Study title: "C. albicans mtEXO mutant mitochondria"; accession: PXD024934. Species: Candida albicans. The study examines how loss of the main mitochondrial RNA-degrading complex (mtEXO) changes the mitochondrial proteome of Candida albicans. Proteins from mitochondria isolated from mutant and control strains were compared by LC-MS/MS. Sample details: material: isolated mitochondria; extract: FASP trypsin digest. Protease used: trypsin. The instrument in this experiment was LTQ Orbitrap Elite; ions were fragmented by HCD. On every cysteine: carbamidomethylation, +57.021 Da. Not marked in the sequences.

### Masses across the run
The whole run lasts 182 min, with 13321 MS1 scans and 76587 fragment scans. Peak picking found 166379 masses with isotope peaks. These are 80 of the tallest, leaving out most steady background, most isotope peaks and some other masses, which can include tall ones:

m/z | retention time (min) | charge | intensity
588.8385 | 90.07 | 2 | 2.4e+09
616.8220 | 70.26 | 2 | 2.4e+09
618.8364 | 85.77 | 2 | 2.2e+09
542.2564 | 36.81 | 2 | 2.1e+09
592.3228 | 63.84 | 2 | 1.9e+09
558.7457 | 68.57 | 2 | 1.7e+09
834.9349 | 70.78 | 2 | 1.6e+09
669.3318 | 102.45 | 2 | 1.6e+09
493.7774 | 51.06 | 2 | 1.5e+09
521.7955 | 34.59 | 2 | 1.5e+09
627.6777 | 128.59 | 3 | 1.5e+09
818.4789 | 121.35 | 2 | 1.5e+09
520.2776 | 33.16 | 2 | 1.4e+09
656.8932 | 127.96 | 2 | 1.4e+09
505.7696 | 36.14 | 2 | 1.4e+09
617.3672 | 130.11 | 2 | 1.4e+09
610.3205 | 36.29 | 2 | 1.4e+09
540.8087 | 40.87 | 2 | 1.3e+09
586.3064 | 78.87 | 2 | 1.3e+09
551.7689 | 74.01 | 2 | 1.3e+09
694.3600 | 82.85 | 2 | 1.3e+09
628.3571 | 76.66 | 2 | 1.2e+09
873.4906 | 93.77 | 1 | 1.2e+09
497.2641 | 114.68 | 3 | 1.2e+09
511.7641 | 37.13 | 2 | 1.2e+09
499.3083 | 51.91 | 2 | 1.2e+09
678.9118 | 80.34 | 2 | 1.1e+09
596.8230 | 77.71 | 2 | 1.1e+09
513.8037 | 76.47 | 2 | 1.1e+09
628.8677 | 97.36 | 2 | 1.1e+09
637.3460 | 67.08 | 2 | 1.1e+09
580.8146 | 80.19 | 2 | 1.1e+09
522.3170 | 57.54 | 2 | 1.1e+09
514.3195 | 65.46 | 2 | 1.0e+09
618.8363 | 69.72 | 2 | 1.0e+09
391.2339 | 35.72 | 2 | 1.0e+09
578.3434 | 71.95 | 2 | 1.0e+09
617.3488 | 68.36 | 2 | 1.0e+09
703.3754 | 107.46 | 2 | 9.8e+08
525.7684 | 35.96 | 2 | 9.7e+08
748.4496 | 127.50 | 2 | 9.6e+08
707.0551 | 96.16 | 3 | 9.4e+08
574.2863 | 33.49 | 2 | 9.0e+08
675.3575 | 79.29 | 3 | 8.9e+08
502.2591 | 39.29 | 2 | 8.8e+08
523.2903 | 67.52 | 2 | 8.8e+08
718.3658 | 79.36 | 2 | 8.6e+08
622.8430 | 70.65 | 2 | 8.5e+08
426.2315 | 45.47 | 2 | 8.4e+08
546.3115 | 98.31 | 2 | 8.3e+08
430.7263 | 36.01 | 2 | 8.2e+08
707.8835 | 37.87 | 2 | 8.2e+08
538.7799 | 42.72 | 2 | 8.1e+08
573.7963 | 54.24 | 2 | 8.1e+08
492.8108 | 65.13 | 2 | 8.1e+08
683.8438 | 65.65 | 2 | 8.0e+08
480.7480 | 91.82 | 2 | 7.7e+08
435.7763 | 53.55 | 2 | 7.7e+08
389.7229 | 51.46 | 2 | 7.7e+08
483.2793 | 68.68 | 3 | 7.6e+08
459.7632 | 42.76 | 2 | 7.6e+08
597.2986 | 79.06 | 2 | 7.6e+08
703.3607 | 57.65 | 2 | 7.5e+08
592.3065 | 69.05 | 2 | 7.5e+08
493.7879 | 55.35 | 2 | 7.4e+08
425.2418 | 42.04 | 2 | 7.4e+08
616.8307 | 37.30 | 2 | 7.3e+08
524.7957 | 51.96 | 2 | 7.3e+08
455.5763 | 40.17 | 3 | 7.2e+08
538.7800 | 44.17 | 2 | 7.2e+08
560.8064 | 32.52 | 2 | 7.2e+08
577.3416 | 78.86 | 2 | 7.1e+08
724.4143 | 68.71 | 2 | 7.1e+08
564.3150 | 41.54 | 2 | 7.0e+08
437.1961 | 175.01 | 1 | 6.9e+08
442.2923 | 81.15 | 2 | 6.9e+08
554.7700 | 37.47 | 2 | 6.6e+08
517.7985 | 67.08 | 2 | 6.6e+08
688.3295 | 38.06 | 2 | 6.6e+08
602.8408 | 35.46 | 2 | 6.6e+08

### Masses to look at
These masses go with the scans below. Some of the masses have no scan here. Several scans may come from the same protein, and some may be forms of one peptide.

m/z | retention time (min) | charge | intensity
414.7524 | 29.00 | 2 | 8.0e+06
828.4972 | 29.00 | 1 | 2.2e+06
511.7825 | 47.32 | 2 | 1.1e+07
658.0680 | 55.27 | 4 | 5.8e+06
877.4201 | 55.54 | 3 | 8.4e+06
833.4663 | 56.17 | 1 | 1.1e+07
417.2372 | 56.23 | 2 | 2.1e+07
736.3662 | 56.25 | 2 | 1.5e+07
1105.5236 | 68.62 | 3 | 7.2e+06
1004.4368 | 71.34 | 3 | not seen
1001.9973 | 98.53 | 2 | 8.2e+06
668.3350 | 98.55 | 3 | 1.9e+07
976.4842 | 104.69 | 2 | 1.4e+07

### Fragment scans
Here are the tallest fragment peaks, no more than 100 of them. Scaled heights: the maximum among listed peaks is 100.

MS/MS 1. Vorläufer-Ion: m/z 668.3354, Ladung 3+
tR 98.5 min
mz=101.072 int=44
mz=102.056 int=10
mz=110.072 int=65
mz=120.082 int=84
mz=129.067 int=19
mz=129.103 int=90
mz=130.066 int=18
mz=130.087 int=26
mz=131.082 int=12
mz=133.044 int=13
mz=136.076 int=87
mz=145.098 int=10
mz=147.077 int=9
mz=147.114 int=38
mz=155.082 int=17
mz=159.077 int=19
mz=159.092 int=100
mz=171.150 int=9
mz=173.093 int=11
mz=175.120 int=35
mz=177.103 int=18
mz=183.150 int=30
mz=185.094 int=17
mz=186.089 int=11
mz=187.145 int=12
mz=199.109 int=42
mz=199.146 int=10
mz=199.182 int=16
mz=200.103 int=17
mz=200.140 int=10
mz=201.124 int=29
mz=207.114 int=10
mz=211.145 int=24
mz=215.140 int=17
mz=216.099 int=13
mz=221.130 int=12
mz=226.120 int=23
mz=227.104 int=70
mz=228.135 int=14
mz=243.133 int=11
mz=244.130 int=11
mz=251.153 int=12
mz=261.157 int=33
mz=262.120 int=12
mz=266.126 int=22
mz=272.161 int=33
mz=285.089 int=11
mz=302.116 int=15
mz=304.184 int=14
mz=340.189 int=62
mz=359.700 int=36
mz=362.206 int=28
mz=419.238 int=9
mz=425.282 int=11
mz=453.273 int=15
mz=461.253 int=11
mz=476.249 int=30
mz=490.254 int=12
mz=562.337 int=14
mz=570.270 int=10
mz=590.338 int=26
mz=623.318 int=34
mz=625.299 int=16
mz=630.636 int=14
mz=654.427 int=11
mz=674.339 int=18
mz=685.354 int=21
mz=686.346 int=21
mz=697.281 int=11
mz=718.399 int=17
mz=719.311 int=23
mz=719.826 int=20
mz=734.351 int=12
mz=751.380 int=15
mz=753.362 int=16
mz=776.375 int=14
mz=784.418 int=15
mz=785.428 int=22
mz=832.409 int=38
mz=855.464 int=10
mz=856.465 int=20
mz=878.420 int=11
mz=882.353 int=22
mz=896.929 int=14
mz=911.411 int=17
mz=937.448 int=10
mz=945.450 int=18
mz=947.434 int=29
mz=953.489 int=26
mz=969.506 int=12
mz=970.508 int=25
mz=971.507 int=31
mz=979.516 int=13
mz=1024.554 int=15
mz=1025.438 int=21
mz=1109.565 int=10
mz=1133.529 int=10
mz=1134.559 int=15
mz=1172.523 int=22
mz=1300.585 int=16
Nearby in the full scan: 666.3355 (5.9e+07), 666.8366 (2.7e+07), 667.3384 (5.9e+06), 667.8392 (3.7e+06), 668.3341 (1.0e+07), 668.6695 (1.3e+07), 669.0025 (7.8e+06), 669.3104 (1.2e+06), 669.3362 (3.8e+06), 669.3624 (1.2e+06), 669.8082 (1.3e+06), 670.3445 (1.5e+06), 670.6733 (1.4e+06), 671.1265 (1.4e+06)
Fragment annotation: 147.114 = y_1, 261.157 = y_2, 131.082 = y_2^2, 362.206 = y_3, 476.249 = y_4, 623.318 = y_5, 751.380 = y_6, 911.411 = y_7, 1172.523 = y_9, 1300.585 = y_10, 832.409 = y_13^2, 896.929 = y_14^2, 945.450 = y_15^2, 211.145 = b_2, 340.189 = b_3, 453.273 = b_4, 129.103 = y_1-H2O, 130.087 = y_1-NH3, 244.130 = y_2-NH3, 173.093 = y_3-NH3^2, 734.351 = y_6-NH3, 183.150 = a_2, 425.282 = a_4, 101.072 = imm Q, 102.056 = imm E, 110.072 = imm H, 120.082 = imm F, 133.044 = imm C(cam)
Interpretation: LPELIHQFNCQFNTNK
Chance of being right: 99%
Source protein: Autophagy-related protein 33 (CAALFM_C210170CA, A0A1D8PIN1)

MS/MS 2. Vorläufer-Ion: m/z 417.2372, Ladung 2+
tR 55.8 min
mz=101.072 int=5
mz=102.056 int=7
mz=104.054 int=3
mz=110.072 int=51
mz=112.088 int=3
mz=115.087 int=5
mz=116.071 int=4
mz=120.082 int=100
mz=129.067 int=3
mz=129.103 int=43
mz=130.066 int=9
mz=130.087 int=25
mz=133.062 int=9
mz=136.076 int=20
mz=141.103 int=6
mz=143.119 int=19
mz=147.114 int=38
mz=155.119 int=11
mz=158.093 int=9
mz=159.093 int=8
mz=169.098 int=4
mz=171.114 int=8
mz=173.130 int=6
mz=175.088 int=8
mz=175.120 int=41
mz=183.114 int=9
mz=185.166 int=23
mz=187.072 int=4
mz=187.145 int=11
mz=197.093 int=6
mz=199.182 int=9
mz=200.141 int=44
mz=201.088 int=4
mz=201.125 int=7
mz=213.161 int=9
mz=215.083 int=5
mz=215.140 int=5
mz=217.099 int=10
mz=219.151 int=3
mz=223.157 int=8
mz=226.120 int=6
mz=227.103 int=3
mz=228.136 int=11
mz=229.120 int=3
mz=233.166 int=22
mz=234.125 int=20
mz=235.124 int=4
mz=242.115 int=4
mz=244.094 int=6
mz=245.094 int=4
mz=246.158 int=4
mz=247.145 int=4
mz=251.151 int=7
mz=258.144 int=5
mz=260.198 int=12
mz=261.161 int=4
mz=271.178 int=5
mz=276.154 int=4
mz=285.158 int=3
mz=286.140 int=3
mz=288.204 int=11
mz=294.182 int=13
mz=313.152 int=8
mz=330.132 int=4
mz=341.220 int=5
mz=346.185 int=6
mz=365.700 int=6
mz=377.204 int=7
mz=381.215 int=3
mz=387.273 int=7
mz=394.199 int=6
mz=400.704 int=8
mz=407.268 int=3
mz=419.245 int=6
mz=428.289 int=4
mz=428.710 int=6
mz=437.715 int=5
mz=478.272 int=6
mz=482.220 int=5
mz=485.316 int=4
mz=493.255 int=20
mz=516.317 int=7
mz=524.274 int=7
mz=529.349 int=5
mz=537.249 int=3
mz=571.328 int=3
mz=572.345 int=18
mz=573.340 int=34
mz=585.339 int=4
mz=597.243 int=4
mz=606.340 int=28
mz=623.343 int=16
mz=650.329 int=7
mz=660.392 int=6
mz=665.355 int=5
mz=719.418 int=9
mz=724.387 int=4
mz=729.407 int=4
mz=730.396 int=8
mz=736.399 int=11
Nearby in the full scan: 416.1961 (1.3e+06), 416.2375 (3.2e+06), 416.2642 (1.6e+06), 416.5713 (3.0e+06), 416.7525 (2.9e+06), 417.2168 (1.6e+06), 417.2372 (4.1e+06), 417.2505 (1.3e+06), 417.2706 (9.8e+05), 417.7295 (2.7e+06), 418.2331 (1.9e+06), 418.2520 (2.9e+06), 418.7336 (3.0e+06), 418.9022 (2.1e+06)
Fragment annotation: 175.120 = y_1, 346.185 = y_3, 493.255 = y_4, 606.340 = y_5, 719.418 = y_6, 228.136 = b_2, 341.220 = b_3, 158.093 = y_1-NH3, 200.141 = a_2, 112.088 = imm R-NH3, 120.082 = imm F
Interpretation: NIIFGNR
Chance of being right: 98%
Source protein: Autophagy-related protein 33 (CAALFM_C210170CA, A0A1D8PIN1)

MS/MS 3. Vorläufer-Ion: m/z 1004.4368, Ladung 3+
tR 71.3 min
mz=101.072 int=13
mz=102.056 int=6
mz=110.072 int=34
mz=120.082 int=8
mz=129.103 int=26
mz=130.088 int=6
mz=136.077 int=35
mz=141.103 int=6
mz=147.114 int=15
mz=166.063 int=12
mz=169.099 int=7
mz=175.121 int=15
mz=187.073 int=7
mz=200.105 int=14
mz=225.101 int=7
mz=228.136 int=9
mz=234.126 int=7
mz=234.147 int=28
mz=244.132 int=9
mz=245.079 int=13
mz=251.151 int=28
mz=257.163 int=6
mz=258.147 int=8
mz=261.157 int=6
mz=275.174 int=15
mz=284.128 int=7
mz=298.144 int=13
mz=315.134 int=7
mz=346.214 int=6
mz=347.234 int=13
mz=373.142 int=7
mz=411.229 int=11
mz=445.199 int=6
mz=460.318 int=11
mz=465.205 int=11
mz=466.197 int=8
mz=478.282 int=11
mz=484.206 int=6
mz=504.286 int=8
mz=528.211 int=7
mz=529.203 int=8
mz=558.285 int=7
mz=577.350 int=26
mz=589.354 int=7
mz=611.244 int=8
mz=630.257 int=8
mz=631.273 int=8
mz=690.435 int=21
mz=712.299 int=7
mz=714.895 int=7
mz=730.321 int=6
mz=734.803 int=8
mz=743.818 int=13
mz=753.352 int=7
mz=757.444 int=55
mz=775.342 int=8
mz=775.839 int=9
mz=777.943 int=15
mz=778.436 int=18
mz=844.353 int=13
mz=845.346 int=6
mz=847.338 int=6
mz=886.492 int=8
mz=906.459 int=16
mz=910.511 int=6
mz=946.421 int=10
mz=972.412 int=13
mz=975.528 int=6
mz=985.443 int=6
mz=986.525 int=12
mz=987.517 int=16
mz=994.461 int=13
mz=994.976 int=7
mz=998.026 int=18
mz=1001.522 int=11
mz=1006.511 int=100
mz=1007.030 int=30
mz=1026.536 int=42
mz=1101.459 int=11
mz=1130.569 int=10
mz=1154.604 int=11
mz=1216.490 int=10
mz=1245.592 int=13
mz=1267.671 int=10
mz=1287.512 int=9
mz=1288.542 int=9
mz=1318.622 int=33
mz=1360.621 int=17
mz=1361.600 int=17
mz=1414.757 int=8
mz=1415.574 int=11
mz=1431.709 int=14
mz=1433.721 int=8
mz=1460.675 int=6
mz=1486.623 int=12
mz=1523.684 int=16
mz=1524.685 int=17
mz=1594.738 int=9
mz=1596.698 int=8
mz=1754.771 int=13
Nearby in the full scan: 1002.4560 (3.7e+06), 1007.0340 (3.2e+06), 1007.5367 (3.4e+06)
Fragment annotation: 147.114 = y_1, 234.147 = y_2, 347.234 = y_3, 460.318 = y_4, 589.354 = y_5, 757.444 = y_7, 886.492 = y_8, 1001.522 = y_9, 1130.569 = y_10, 1245.592 = y_11, 1360.621 = y_12, 1523.684 = y_13, 1594.738 = y_14, 225.101 = b_2, 528.211 = b_5, 315.134 = b_6^2, 730.321 = b_7, 844.353 = b_8, 972.412 = b_9, 1101.459 = b_10, 1216.490 = b_11, 1287.512 = b_12, 1415.574 = b_13, 1486.623 = b_14, 743.818 = b_14^2, 129.103 = y_1-H2O, 130.088 = y_1-NH3, 753.352 = y_13-H2O^2, 946.421 = y_17-NH3^2, 611.244 = b_6-H2O, 712.299 = b_7-H2O, 734.803 = b_14-H2O^2, 298.144 = internal-EPA, 373.142 = internal-QED, 411.229 = internal-PAEL, 101.072 = imm Q, 102.056 = imm E, 110.072 = imm H, 136.077 = imm Y, 1524.685 = y_13 M+1
Interpretation: HSESSTTNQEDAQAYDDEDEPAELISK as its M+2 isotope
Chance of being right: 99%
Source protein: Autophagy-related protein 33 (CAALFM_C210170CA, A0A1D8PIN1)

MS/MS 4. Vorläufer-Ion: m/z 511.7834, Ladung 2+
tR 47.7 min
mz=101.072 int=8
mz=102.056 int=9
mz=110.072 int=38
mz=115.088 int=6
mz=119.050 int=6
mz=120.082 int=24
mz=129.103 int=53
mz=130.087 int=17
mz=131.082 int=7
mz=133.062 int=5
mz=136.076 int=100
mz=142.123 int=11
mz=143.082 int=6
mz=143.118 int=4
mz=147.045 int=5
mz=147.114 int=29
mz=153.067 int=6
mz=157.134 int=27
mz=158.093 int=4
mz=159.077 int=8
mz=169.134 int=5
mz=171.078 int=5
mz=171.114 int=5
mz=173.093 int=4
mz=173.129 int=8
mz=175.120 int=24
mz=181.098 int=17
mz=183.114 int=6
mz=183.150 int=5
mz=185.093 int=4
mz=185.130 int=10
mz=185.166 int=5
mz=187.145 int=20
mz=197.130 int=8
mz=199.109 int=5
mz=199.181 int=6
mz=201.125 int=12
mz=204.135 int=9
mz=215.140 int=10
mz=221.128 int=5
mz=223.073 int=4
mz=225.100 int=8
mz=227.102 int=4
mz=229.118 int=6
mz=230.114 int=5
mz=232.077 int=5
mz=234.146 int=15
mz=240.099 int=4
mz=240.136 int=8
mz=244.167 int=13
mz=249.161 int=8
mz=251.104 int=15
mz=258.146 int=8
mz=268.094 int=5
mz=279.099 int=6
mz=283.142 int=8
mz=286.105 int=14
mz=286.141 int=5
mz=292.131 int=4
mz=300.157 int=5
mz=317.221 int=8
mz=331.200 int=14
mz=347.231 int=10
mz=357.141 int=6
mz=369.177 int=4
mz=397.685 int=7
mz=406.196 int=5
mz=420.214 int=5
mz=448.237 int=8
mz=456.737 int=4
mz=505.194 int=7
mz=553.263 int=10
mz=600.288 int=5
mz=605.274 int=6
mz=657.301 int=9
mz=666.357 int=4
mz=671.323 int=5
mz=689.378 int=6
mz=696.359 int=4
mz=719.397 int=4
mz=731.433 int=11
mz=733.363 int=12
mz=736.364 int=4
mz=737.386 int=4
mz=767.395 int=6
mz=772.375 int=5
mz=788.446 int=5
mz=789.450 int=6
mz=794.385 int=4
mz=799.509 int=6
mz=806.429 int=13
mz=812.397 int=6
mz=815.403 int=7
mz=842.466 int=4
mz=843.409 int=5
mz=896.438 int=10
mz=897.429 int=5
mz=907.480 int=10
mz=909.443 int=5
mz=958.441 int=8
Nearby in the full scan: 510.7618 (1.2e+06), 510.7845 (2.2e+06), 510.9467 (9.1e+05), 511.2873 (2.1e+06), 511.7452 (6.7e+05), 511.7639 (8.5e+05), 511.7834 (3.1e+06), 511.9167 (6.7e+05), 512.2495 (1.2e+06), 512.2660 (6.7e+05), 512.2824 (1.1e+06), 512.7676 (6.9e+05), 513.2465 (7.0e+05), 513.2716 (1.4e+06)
Fragment annotation: 147.114 = y_1, 204.135 = y_2, 317.221 = y_3, 719.397 = y_7, 806.429 = y_8, 907.480 = y_9, 215.140 = b_2, 129.103 = y_1-H2O, 130.087 = y_1-NH3, 197.130 = b_2-H2O, 187.145 = a_2
Interpretation: ITSSDSLLGK as its M+2 isotope
Chance of being right: 80%
Other candidates: something else [20%]
Source protein: Autophagy-related protein 33 (CAALFM_C210170CA, A0A1D8PIN1), if the peptide is right

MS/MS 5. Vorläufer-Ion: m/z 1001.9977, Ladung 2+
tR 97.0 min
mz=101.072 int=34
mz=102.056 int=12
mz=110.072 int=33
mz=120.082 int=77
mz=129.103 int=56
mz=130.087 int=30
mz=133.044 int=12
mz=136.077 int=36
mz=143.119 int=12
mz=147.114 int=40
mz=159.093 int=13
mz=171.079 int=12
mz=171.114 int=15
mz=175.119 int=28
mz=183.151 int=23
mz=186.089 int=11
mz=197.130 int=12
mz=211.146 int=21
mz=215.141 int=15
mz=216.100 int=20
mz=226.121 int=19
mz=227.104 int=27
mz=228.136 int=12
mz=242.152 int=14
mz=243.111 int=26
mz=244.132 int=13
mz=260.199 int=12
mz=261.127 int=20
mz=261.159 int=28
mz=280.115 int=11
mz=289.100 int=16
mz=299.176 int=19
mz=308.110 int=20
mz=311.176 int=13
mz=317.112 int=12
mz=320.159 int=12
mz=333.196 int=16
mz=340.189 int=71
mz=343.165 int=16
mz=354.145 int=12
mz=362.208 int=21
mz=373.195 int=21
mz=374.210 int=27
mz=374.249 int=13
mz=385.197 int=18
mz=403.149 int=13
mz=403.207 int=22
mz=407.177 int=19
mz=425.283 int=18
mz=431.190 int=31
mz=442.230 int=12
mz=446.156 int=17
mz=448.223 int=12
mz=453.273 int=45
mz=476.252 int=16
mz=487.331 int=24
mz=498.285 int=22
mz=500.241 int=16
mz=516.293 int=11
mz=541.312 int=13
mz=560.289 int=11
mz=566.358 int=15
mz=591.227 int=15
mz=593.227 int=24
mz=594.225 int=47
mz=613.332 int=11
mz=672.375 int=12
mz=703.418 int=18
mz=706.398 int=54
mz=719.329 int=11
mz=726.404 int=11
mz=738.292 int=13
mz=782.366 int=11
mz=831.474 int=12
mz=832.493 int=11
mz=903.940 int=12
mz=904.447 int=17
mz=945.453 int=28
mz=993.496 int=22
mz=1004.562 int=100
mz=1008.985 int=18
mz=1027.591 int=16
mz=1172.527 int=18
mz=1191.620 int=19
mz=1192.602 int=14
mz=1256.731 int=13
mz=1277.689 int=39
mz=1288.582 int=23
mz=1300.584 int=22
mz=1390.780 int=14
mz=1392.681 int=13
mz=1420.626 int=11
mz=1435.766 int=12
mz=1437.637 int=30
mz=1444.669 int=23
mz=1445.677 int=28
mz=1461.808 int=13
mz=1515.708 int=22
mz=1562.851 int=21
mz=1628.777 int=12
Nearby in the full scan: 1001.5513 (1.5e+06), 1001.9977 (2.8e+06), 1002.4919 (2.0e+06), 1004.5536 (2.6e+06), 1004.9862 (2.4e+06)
Same neutral mass as scan 1, at another charge. The peaks in common include scan 1's b_4, y_1, y_2, y_3, y_4, y_9, y_10 and y_15^2.
Fragment annotation: 147.114 = y_1, 261.159 = y_2, 362.208 = y_3, 476.252 = y_4, 1172.527 = y_9, 1300.584 = y_10, 1437.637 = y_11, 719.329 = y_11^2, 945.453 = y_15^2, 211.146 = b_2, 340.189 = b_3, 453.273 = b_4, 566.358 = b_5, 703.418 = b_6, 831.474 = b_7, 129.103 = y_1-H2O, 130.087 = y_1-NH3, 244.132 = y_2-NH3, 1420.626 = y_11-NH3, 183.151 = a_2, 993.496 = p-NH3^2, 101.072 = imm Q, 102.056 = imm E, 110.072 = imm H, 120.082 = imm F, 133.044 = imm C(cam)
Interpretation: LPELIHQFNCQFNTNK
Chance of being right: 99%
Source protein: Autophagy-related protein 33 (CAALFM_C210170CA, A0A1D8PIN1)

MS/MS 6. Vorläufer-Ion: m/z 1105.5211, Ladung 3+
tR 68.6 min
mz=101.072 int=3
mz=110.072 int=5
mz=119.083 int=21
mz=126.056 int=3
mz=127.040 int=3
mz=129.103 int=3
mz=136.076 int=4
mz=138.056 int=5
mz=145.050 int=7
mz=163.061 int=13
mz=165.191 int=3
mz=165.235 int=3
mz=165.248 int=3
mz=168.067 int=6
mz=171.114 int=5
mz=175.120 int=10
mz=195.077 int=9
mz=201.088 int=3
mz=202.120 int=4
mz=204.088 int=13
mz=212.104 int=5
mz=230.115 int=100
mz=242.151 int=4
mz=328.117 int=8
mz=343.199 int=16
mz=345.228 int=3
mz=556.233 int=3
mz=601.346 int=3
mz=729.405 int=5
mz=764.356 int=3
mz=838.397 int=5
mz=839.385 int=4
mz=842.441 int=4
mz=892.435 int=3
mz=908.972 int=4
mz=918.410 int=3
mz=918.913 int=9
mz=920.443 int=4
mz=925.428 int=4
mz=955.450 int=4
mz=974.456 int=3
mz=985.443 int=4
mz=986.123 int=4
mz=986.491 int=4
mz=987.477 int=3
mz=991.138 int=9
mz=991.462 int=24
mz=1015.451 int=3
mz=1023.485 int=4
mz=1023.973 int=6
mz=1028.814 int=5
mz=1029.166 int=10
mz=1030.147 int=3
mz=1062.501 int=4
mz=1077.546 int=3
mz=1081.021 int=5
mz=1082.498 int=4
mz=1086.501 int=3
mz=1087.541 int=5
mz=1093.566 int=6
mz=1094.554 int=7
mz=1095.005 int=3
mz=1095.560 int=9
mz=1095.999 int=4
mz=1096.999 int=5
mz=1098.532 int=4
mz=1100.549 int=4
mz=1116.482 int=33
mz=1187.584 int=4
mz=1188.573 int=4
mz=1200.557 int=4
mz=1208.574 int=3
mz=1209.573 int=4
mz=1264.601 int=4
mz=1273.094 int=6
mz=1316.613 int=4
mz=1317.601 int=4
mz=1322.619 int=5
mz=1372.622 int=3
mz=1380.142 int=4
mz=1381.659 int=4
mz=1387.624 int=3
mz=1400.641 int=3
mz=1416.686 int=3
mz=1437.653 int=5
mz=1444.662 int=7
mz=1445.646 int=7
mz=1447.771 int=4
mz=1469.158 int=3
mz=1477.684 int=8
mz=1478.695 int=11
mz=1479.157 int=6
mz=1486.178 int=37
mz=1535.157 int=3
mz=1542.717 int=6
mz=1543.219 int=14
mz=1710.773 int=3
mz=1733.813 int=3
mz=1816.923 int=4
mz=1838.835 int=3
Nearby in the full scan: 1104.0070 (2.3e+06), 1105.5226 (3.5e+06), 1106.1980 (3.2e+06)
Fragment annotation: -
Interpretation: not identified

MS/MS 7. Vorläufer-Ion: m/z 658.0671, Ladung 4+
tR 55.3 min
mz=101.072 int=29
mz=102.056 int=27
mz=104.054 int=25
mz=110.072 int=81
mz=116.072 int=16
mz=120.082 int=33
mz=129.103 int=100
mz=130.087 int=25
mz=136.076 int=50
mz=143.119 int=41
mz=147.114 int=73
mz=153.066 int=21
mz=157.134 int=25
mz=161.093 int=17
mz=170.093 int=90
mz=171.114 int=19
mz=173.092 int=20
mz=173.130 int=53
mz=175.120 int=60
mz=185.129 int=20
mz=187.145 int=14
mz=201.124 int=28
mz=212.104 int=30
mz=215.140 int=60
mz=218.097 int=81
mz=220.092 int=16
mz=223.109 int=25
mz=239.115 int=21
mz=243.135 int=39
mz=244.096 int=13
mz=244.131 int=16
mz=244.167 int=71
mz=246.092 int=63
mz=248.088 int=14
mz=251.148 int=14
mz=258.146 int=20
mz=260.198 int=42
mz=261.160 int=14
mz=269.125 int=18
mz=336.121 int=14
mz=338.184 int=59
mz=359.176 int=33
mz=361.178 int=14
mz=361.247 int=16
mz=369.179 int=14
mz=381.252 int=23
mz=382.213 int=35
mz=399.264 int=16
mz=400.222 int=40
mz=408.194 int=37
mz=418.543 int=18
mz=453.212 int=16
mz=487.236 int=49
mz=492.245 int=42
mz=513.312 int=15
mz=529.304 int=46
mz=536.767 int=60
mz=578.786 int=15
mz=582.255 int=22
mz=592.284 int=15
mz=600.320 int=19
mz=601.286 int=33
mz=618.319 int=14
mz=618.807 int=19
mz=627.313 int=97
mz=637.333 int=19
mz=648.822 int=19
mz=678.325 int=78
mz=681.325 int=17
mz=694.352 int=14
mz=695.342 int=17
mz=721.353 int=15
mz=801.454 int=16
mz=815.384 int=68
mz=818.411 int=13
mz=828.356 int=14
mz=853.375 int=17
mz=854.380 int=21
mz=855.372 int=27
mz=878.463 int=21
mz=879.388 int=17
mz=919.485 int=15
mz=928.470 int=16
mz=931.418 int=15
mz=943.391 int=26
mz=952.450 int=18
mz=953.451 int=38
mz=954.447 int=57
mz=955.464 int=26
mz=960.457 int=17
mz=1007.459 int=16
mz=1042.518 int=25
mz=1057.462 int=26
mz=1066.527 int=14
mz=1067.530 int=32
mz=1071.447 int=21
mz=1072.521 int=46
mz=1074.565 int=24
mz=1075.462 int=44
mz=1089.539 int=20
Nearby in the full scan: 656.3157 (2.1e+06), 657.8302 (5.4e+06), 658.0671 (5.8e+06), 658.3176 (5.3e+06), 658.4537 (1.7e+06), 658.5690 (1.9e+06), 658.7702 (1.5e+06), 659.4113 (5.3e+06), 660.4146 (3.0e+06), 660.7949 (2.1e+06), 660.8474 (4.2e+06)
Fragment annotation: 147.114 = y_1, 244.167 = y_2, 529.304 = y_5, 1042.518 = y_10, 578.786 = y_11^2, 627.313 = y_12^2, 418.543 = y_12^3, 721.353 = y_14^2, 487.236 = b_4, 600.320 = b_5, 931.418 = b_8, 1075.462 = b_10, 129.103 = y_1-H2O, 130.087 = y_1-NH3, 618.807 = y_12-NH3^2, 1057.462 = b_10-H2O, 223.109 = a_2, 258.146 = internal-SGI, 102.056 = imm E, 110.072 = imm H, 136.076 = imm Y
Interpretation: SYVHLSDESGISTPNSTTSHPSTPK
Chance of being right: 90%
Source protein: Autophagy-related protein 33 (CAALFM_C210170CA, A0A1D8PIN1)
Probably co-isolated: NMQDM(+15.99)VEDYR/2 at m/z 658.77, with 175.120 = y_1, 246.092 = b_2, 338.184 = y_2, 453.212 = y_3, 582.255 = y_4, 681.325 = y_5, 828.356 = y_6, 943.391 = y_7, 1071.447 = y_8

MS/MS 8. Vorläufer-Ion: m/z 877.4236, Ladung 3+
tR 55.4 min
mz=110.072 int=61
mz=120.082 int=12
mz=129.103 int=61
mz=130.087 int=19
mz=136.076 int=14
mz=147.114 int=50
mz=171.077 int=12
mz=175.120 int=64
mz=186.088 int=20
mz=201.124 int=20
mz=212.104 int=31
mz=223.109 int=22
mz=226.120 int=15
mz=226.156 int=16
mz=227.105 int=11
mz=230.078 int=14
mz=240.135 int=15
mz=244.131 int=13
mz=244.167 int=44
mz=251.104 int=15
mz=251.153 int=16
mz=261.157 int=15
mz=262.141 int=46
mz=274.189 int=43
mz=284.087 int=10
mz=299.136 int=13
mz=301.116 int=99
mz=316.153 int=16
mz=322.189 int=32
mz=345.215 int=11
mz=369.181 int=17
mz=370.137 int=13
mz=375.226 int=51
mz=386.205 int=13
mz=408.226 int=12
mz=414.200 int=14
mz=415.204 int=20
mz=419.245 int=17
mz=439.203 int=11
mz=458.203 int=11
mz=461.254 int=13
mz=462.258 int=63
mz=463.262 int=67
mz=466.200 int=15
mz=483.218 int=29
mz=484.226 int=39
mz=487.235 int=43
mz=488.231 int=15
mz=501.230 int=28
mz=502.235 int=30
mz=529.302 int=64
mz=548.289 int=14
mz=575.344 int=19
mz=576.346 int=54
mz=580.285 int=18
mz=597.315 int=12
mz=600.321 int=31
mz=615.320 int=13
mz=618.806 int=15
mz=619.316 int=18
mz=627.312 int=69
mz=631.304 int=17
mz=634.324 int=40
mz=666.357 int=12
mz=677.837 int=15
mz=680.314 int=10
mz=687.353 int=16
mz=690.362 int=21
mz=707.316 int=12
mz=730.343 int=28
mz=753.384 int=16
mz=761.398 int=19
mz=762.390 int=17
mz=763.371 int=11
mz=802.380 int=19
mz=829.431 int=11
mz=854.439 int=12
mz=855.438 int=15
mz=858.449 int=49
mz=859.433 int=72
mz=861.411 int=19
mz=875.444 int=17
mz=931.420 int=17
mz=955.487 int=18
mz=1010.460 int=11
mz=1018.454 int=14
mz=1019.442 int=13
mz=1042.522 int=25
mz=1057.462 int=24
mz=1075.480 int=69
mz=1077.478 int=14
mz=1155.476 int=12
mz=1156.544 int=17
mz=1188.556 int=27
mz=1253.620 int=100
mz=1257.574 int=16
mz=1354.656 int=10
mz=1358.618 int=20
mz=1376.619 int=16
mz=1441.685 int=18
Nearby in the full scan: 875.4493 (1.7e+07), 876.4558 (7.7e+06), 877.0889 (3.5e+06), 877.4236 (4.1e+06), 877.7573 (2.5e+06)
Fragment annotation: 147.114 = y_1, 244.167 = y_2, 345.215 = y_3, 529.302 = y_5, 666.357 = y_6, 753.384 = y_7, 854.439 = y_8, 955.487 = y_9, 1042.522 = y_10, 1253.620 = y_12, 627.312 = y_12^2, 1354.656 = y_13, 677.837 = y_13^2, 1441.685 = y_14, 251.104 = b_2, 487.235 = b_4, 600.321 = b_5, 687.353 = b_6, 802.380 = b_7, 931.420 = b_8, 1018.454 = b_9, 1075.480 = b_10, 1188.556 = b_11, 1376.619 = b_13, 129.103 = y_1-H2O, 130.087 = y_1-NH3, 226.156 = y_2-H2O, 618.806 = y_12-NH3^2, 1057.462 = b_10-H2O, 1257.574 = b_12-H2O, 1358.618 = b_13-H2O, 223.109 = a_2, 299.136 = internal-PNS, 316.153 = internal-LSD, 501.230 = internal-PNSTT, 110.072 = imm H, 136.076 = imm Y, 502.235 = internal-PNSTT M+1, 855.438 = y_8 M+1
Interpretation: SYVHLSDESGISTPNSTTSHPSTPK as its M+1 isotope
Chance of being right: 99%
Source protein: Autophagy-related protein 33 (CAALFM_C210170CA, A0A1D8PIN1)

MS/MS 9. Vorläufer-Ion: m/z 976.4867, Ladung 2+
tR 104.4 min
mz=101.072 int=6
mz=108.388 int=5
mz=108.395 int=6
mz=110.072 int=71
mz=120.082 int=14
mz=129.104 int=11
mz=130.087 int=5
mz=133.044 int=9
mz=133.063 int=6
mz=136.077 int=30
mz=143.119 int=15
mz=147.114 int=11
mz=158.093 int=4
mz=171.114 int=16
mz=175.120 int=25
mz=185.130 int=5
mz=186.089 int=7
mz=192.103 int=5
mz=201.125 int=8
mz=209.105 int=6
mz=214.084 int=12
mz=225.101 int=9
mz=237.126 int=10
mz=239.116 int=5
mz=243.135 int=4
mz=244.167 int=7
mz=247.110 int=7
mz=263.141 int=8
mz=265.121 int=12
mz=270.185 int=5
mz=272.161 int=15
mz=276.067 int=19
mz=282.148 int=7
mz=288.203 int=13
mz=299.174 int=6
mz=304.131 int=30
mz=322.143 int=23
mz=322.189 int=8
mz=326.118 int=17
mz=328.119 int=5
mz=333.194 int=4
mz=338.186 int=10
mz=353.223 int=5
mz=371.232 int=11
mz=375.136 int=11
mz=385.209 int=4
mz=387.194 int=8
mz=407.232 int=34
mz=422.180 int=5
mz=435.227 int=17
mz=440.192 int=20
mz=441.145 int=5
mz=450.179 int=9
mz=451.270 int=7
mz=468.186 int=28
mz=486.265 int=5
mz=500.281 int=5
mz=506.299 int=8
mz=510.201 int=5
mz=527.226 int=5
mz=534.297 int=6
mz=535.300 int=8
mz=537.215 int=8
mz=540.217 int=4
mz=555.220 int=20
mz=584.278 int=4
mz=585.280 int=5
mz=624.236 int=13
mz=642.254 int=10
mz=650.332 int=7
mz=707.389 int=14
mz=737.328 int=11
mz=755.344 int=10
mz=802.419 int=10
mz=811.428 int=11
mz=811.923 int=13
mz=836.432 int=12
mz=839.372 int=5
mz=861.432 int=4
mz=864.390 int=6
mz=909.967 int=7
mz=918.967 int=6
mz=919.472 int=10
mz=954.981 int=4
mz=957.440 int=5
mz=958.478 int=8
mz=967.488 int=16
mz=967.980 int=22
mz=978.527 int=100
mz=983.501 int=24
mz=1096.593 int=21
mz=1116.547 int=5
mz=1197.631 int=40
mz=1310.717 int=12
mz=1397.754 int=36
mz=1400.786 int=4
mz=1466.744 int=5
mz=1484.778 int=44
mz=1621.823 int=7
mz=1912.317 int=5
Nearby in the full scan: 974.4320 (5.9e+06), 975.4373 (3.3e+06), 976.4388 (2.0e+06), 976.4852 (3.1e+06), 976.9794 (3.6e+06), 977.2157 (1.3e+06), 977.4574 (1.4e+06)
Fragment annotation: 175.120 = y_1, 338.186 = y_2, 451.270 = y_3, 707.389 = y_5, 836.432 = y_6, 983.501 = y_7, 1096.593 = y_8, 1197.631 = y_9, 1310.717 = y_10, 1397.754 = y_11, 1484.778 = y_12, 1621.823 = y_13, 811.428 = y_13^2, 918.967 = y_16^2, 468.186 = b_5, 555.220 = b_6, 642.254 = b_7, 755.344 = b_8, 1116.547 = b_11, 158.093 = y_1-NH3, 802.419 = y_13-H2O^2, 909.967 = y_16-H2O^2, 450.179 = b_5-H2O, 537.215 = b_6-H2O, 624.236 = b_7-H2O, 737.328 = b_8-H2O, 440.192 = a_5, 527.226 = a_6, 967.488 = p-H2O^2, 967.980 = p-NH3^2, 201.125 = internal-SI, 225.101 = internal-HS, 239.116 = internal-TH, 101.072 = imm Q, 110.072 = imm H, 120.082 = imm F, 136.077 = imm Y, 811.923 = y_13^2 M+1, 919.472 = y_16^2 M+1
Interpretation: DGGTHSSITLFEQQLYR
Chance of being right: 99%
Source protein: Autophagy-related protein 33 (CAALFM_C210170CA, A0A1D8PIN1)

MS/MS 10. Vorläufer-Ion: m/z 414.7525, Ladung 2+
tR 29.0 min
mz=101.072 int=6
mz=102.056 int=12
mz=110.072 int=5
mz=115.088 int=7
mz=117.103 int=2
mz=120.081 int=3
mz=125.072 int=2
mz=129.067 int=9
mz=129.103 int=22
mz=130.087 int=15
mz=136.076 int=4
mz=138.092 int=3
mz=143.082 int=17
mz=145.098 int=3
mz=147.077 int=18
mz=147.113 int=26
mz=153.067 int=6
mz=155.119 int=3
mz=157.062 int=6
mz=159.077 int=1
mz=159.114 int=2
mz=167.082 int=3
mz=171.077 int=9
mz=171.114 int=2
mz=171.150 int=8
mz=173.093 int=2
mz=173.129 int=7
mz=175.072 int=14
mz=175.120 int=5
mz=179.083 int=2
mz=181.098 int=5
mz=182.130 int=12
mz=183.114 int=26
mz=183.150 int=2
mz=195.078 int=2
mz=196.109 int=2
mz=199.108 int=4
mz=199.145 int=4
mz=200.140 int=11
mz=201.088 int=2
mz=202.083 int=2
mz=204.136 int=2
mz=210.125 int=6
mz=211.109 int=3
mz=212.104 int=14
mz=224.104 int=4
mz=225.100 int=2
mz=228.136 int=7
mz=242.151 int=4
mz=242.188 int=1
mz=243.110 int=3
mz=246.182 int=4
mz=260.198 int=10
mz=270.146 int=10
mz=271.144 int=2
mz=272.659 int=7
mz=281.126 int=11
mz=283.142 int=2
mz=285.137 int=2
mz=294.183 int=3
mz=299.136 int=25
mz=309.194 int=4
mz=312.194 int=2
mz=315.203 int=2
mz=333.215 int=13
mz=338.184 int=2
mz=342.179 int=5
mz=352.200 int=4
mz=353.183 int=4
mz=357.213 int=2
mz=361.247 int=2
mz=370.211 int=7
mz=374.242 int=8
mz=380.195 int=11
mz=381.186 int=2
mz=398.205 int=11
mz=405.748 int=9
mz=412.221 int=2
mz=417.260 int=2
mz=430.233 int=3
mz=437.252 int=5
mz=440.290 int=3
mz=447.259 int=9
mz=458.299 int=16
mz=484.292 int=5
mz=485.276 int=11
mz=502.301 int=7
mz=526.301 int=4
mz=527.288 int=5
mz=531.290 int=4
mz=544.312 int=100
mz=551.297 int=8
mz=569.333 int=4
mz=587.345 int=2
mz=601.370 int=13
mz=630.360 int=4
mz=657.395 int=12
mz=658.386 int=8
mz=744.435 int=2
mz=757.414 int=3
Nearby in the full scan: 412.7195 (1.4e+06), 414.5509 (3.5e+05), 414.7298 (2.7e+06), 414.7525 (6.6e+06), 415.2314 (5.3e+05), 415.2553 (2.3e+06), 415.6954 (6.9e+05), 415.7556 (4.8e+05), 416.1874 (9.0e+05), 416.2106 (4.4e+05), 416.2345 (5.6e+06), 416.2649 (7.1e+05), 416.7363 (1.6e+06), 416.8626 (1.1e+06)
Fragment annotation: 147.113 = y_1, 260.198 = y_2, 374.242 = y_3, 502.301 = y_4, 601.370 = y_5, 228.136 = b_2, 129.103 = y_1-H2O, 130.087 = y_1-NH3, 242.188 = y_2-H2O, 357.213 = y_3-NH3, 484.292 = y_4-H2O, 485.276 = y_4-NH3, 210.125 = b_2-H2O, 211.109 = b_2-NH3, 309.194 = b_3-H2O, 437.252 = b_4-H2O, 551.297 = b_5-H2O, 101.072 = a_1, 200.140 = a_2, 405.748 = p-H2O^2, 342.179 = internal-VQN
Interpretation: QVVQNLK
Chance of being right: 99%
Source protein: Autophagy-related protein 33 (CAALFM_C210170CA, A0A1D8PIN1)

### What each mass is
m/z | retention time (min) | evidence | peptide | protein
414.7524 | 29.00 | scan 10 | QVVQNLK | Autophagy-related protein 33 (A0A1D8PIN1)
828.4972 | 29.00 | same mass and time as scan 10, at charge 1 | QVVQNLK | Autophagy-related protein 33 (A0A1D8PIN1)
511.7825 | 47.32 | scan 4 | ITSSDSLLGK as its M+2 isotope (uncertain) | Autophagy-related protein 33 (A0A1D8PIN1), if the peptide is right
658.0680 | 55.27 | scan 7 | SYVHLSDESGISTPNSTTSHPSTPK | Autophagy-related protein 33 (A0A1D8PIN1)
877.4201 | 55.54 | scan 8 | SYVHLSDESGISTPNSTTSHPSTPK as its M+1 isotope | Autophagy-related protein 33 (A0A1D8PIN1)
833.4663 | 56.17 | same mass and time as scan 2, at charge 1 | NIIFGNR | Autophagy-related protein 33 (A0A1D8PIN1)
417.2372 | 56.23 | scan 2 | NIIFGNR | Autophagy-related protein 33 (A0A1D8PIN1)
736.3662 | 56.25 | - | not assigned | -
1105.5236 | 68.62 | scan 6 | not assigned | -
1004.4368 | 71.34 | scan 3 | HSESSTTNQEDAQAYDDEDEPAELISK as its M+2 isotope | Autophagy-related protein 33 (A0A1D8PIN1)
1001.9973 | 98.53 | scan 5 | LPELIHQFNCQFNTNK | Autophagy-related protein 33 (A0A1D8PIN1)
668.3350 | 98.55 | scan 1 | LPELIHQFNCQFNTNK | Autophagy-related protein 33 (A0A1D8PIN1)
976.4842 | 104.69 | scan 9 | DGGTHSSITLFEQQLYR | Autophagy-related protein 33 (A0A1D8PIN1)

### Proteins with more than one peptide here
- Scans 1, 2, 3, 5, 7, 8, 9 and 10: 6 peptides of Autophagy-related protein 33 (CAALFM_C210170CA, A0A1D8PIN1). These scans cover residues 32-64, 67-73, 148-174, 185-209 and 245-251 of its 282 residues. Scan 4 may belong here too.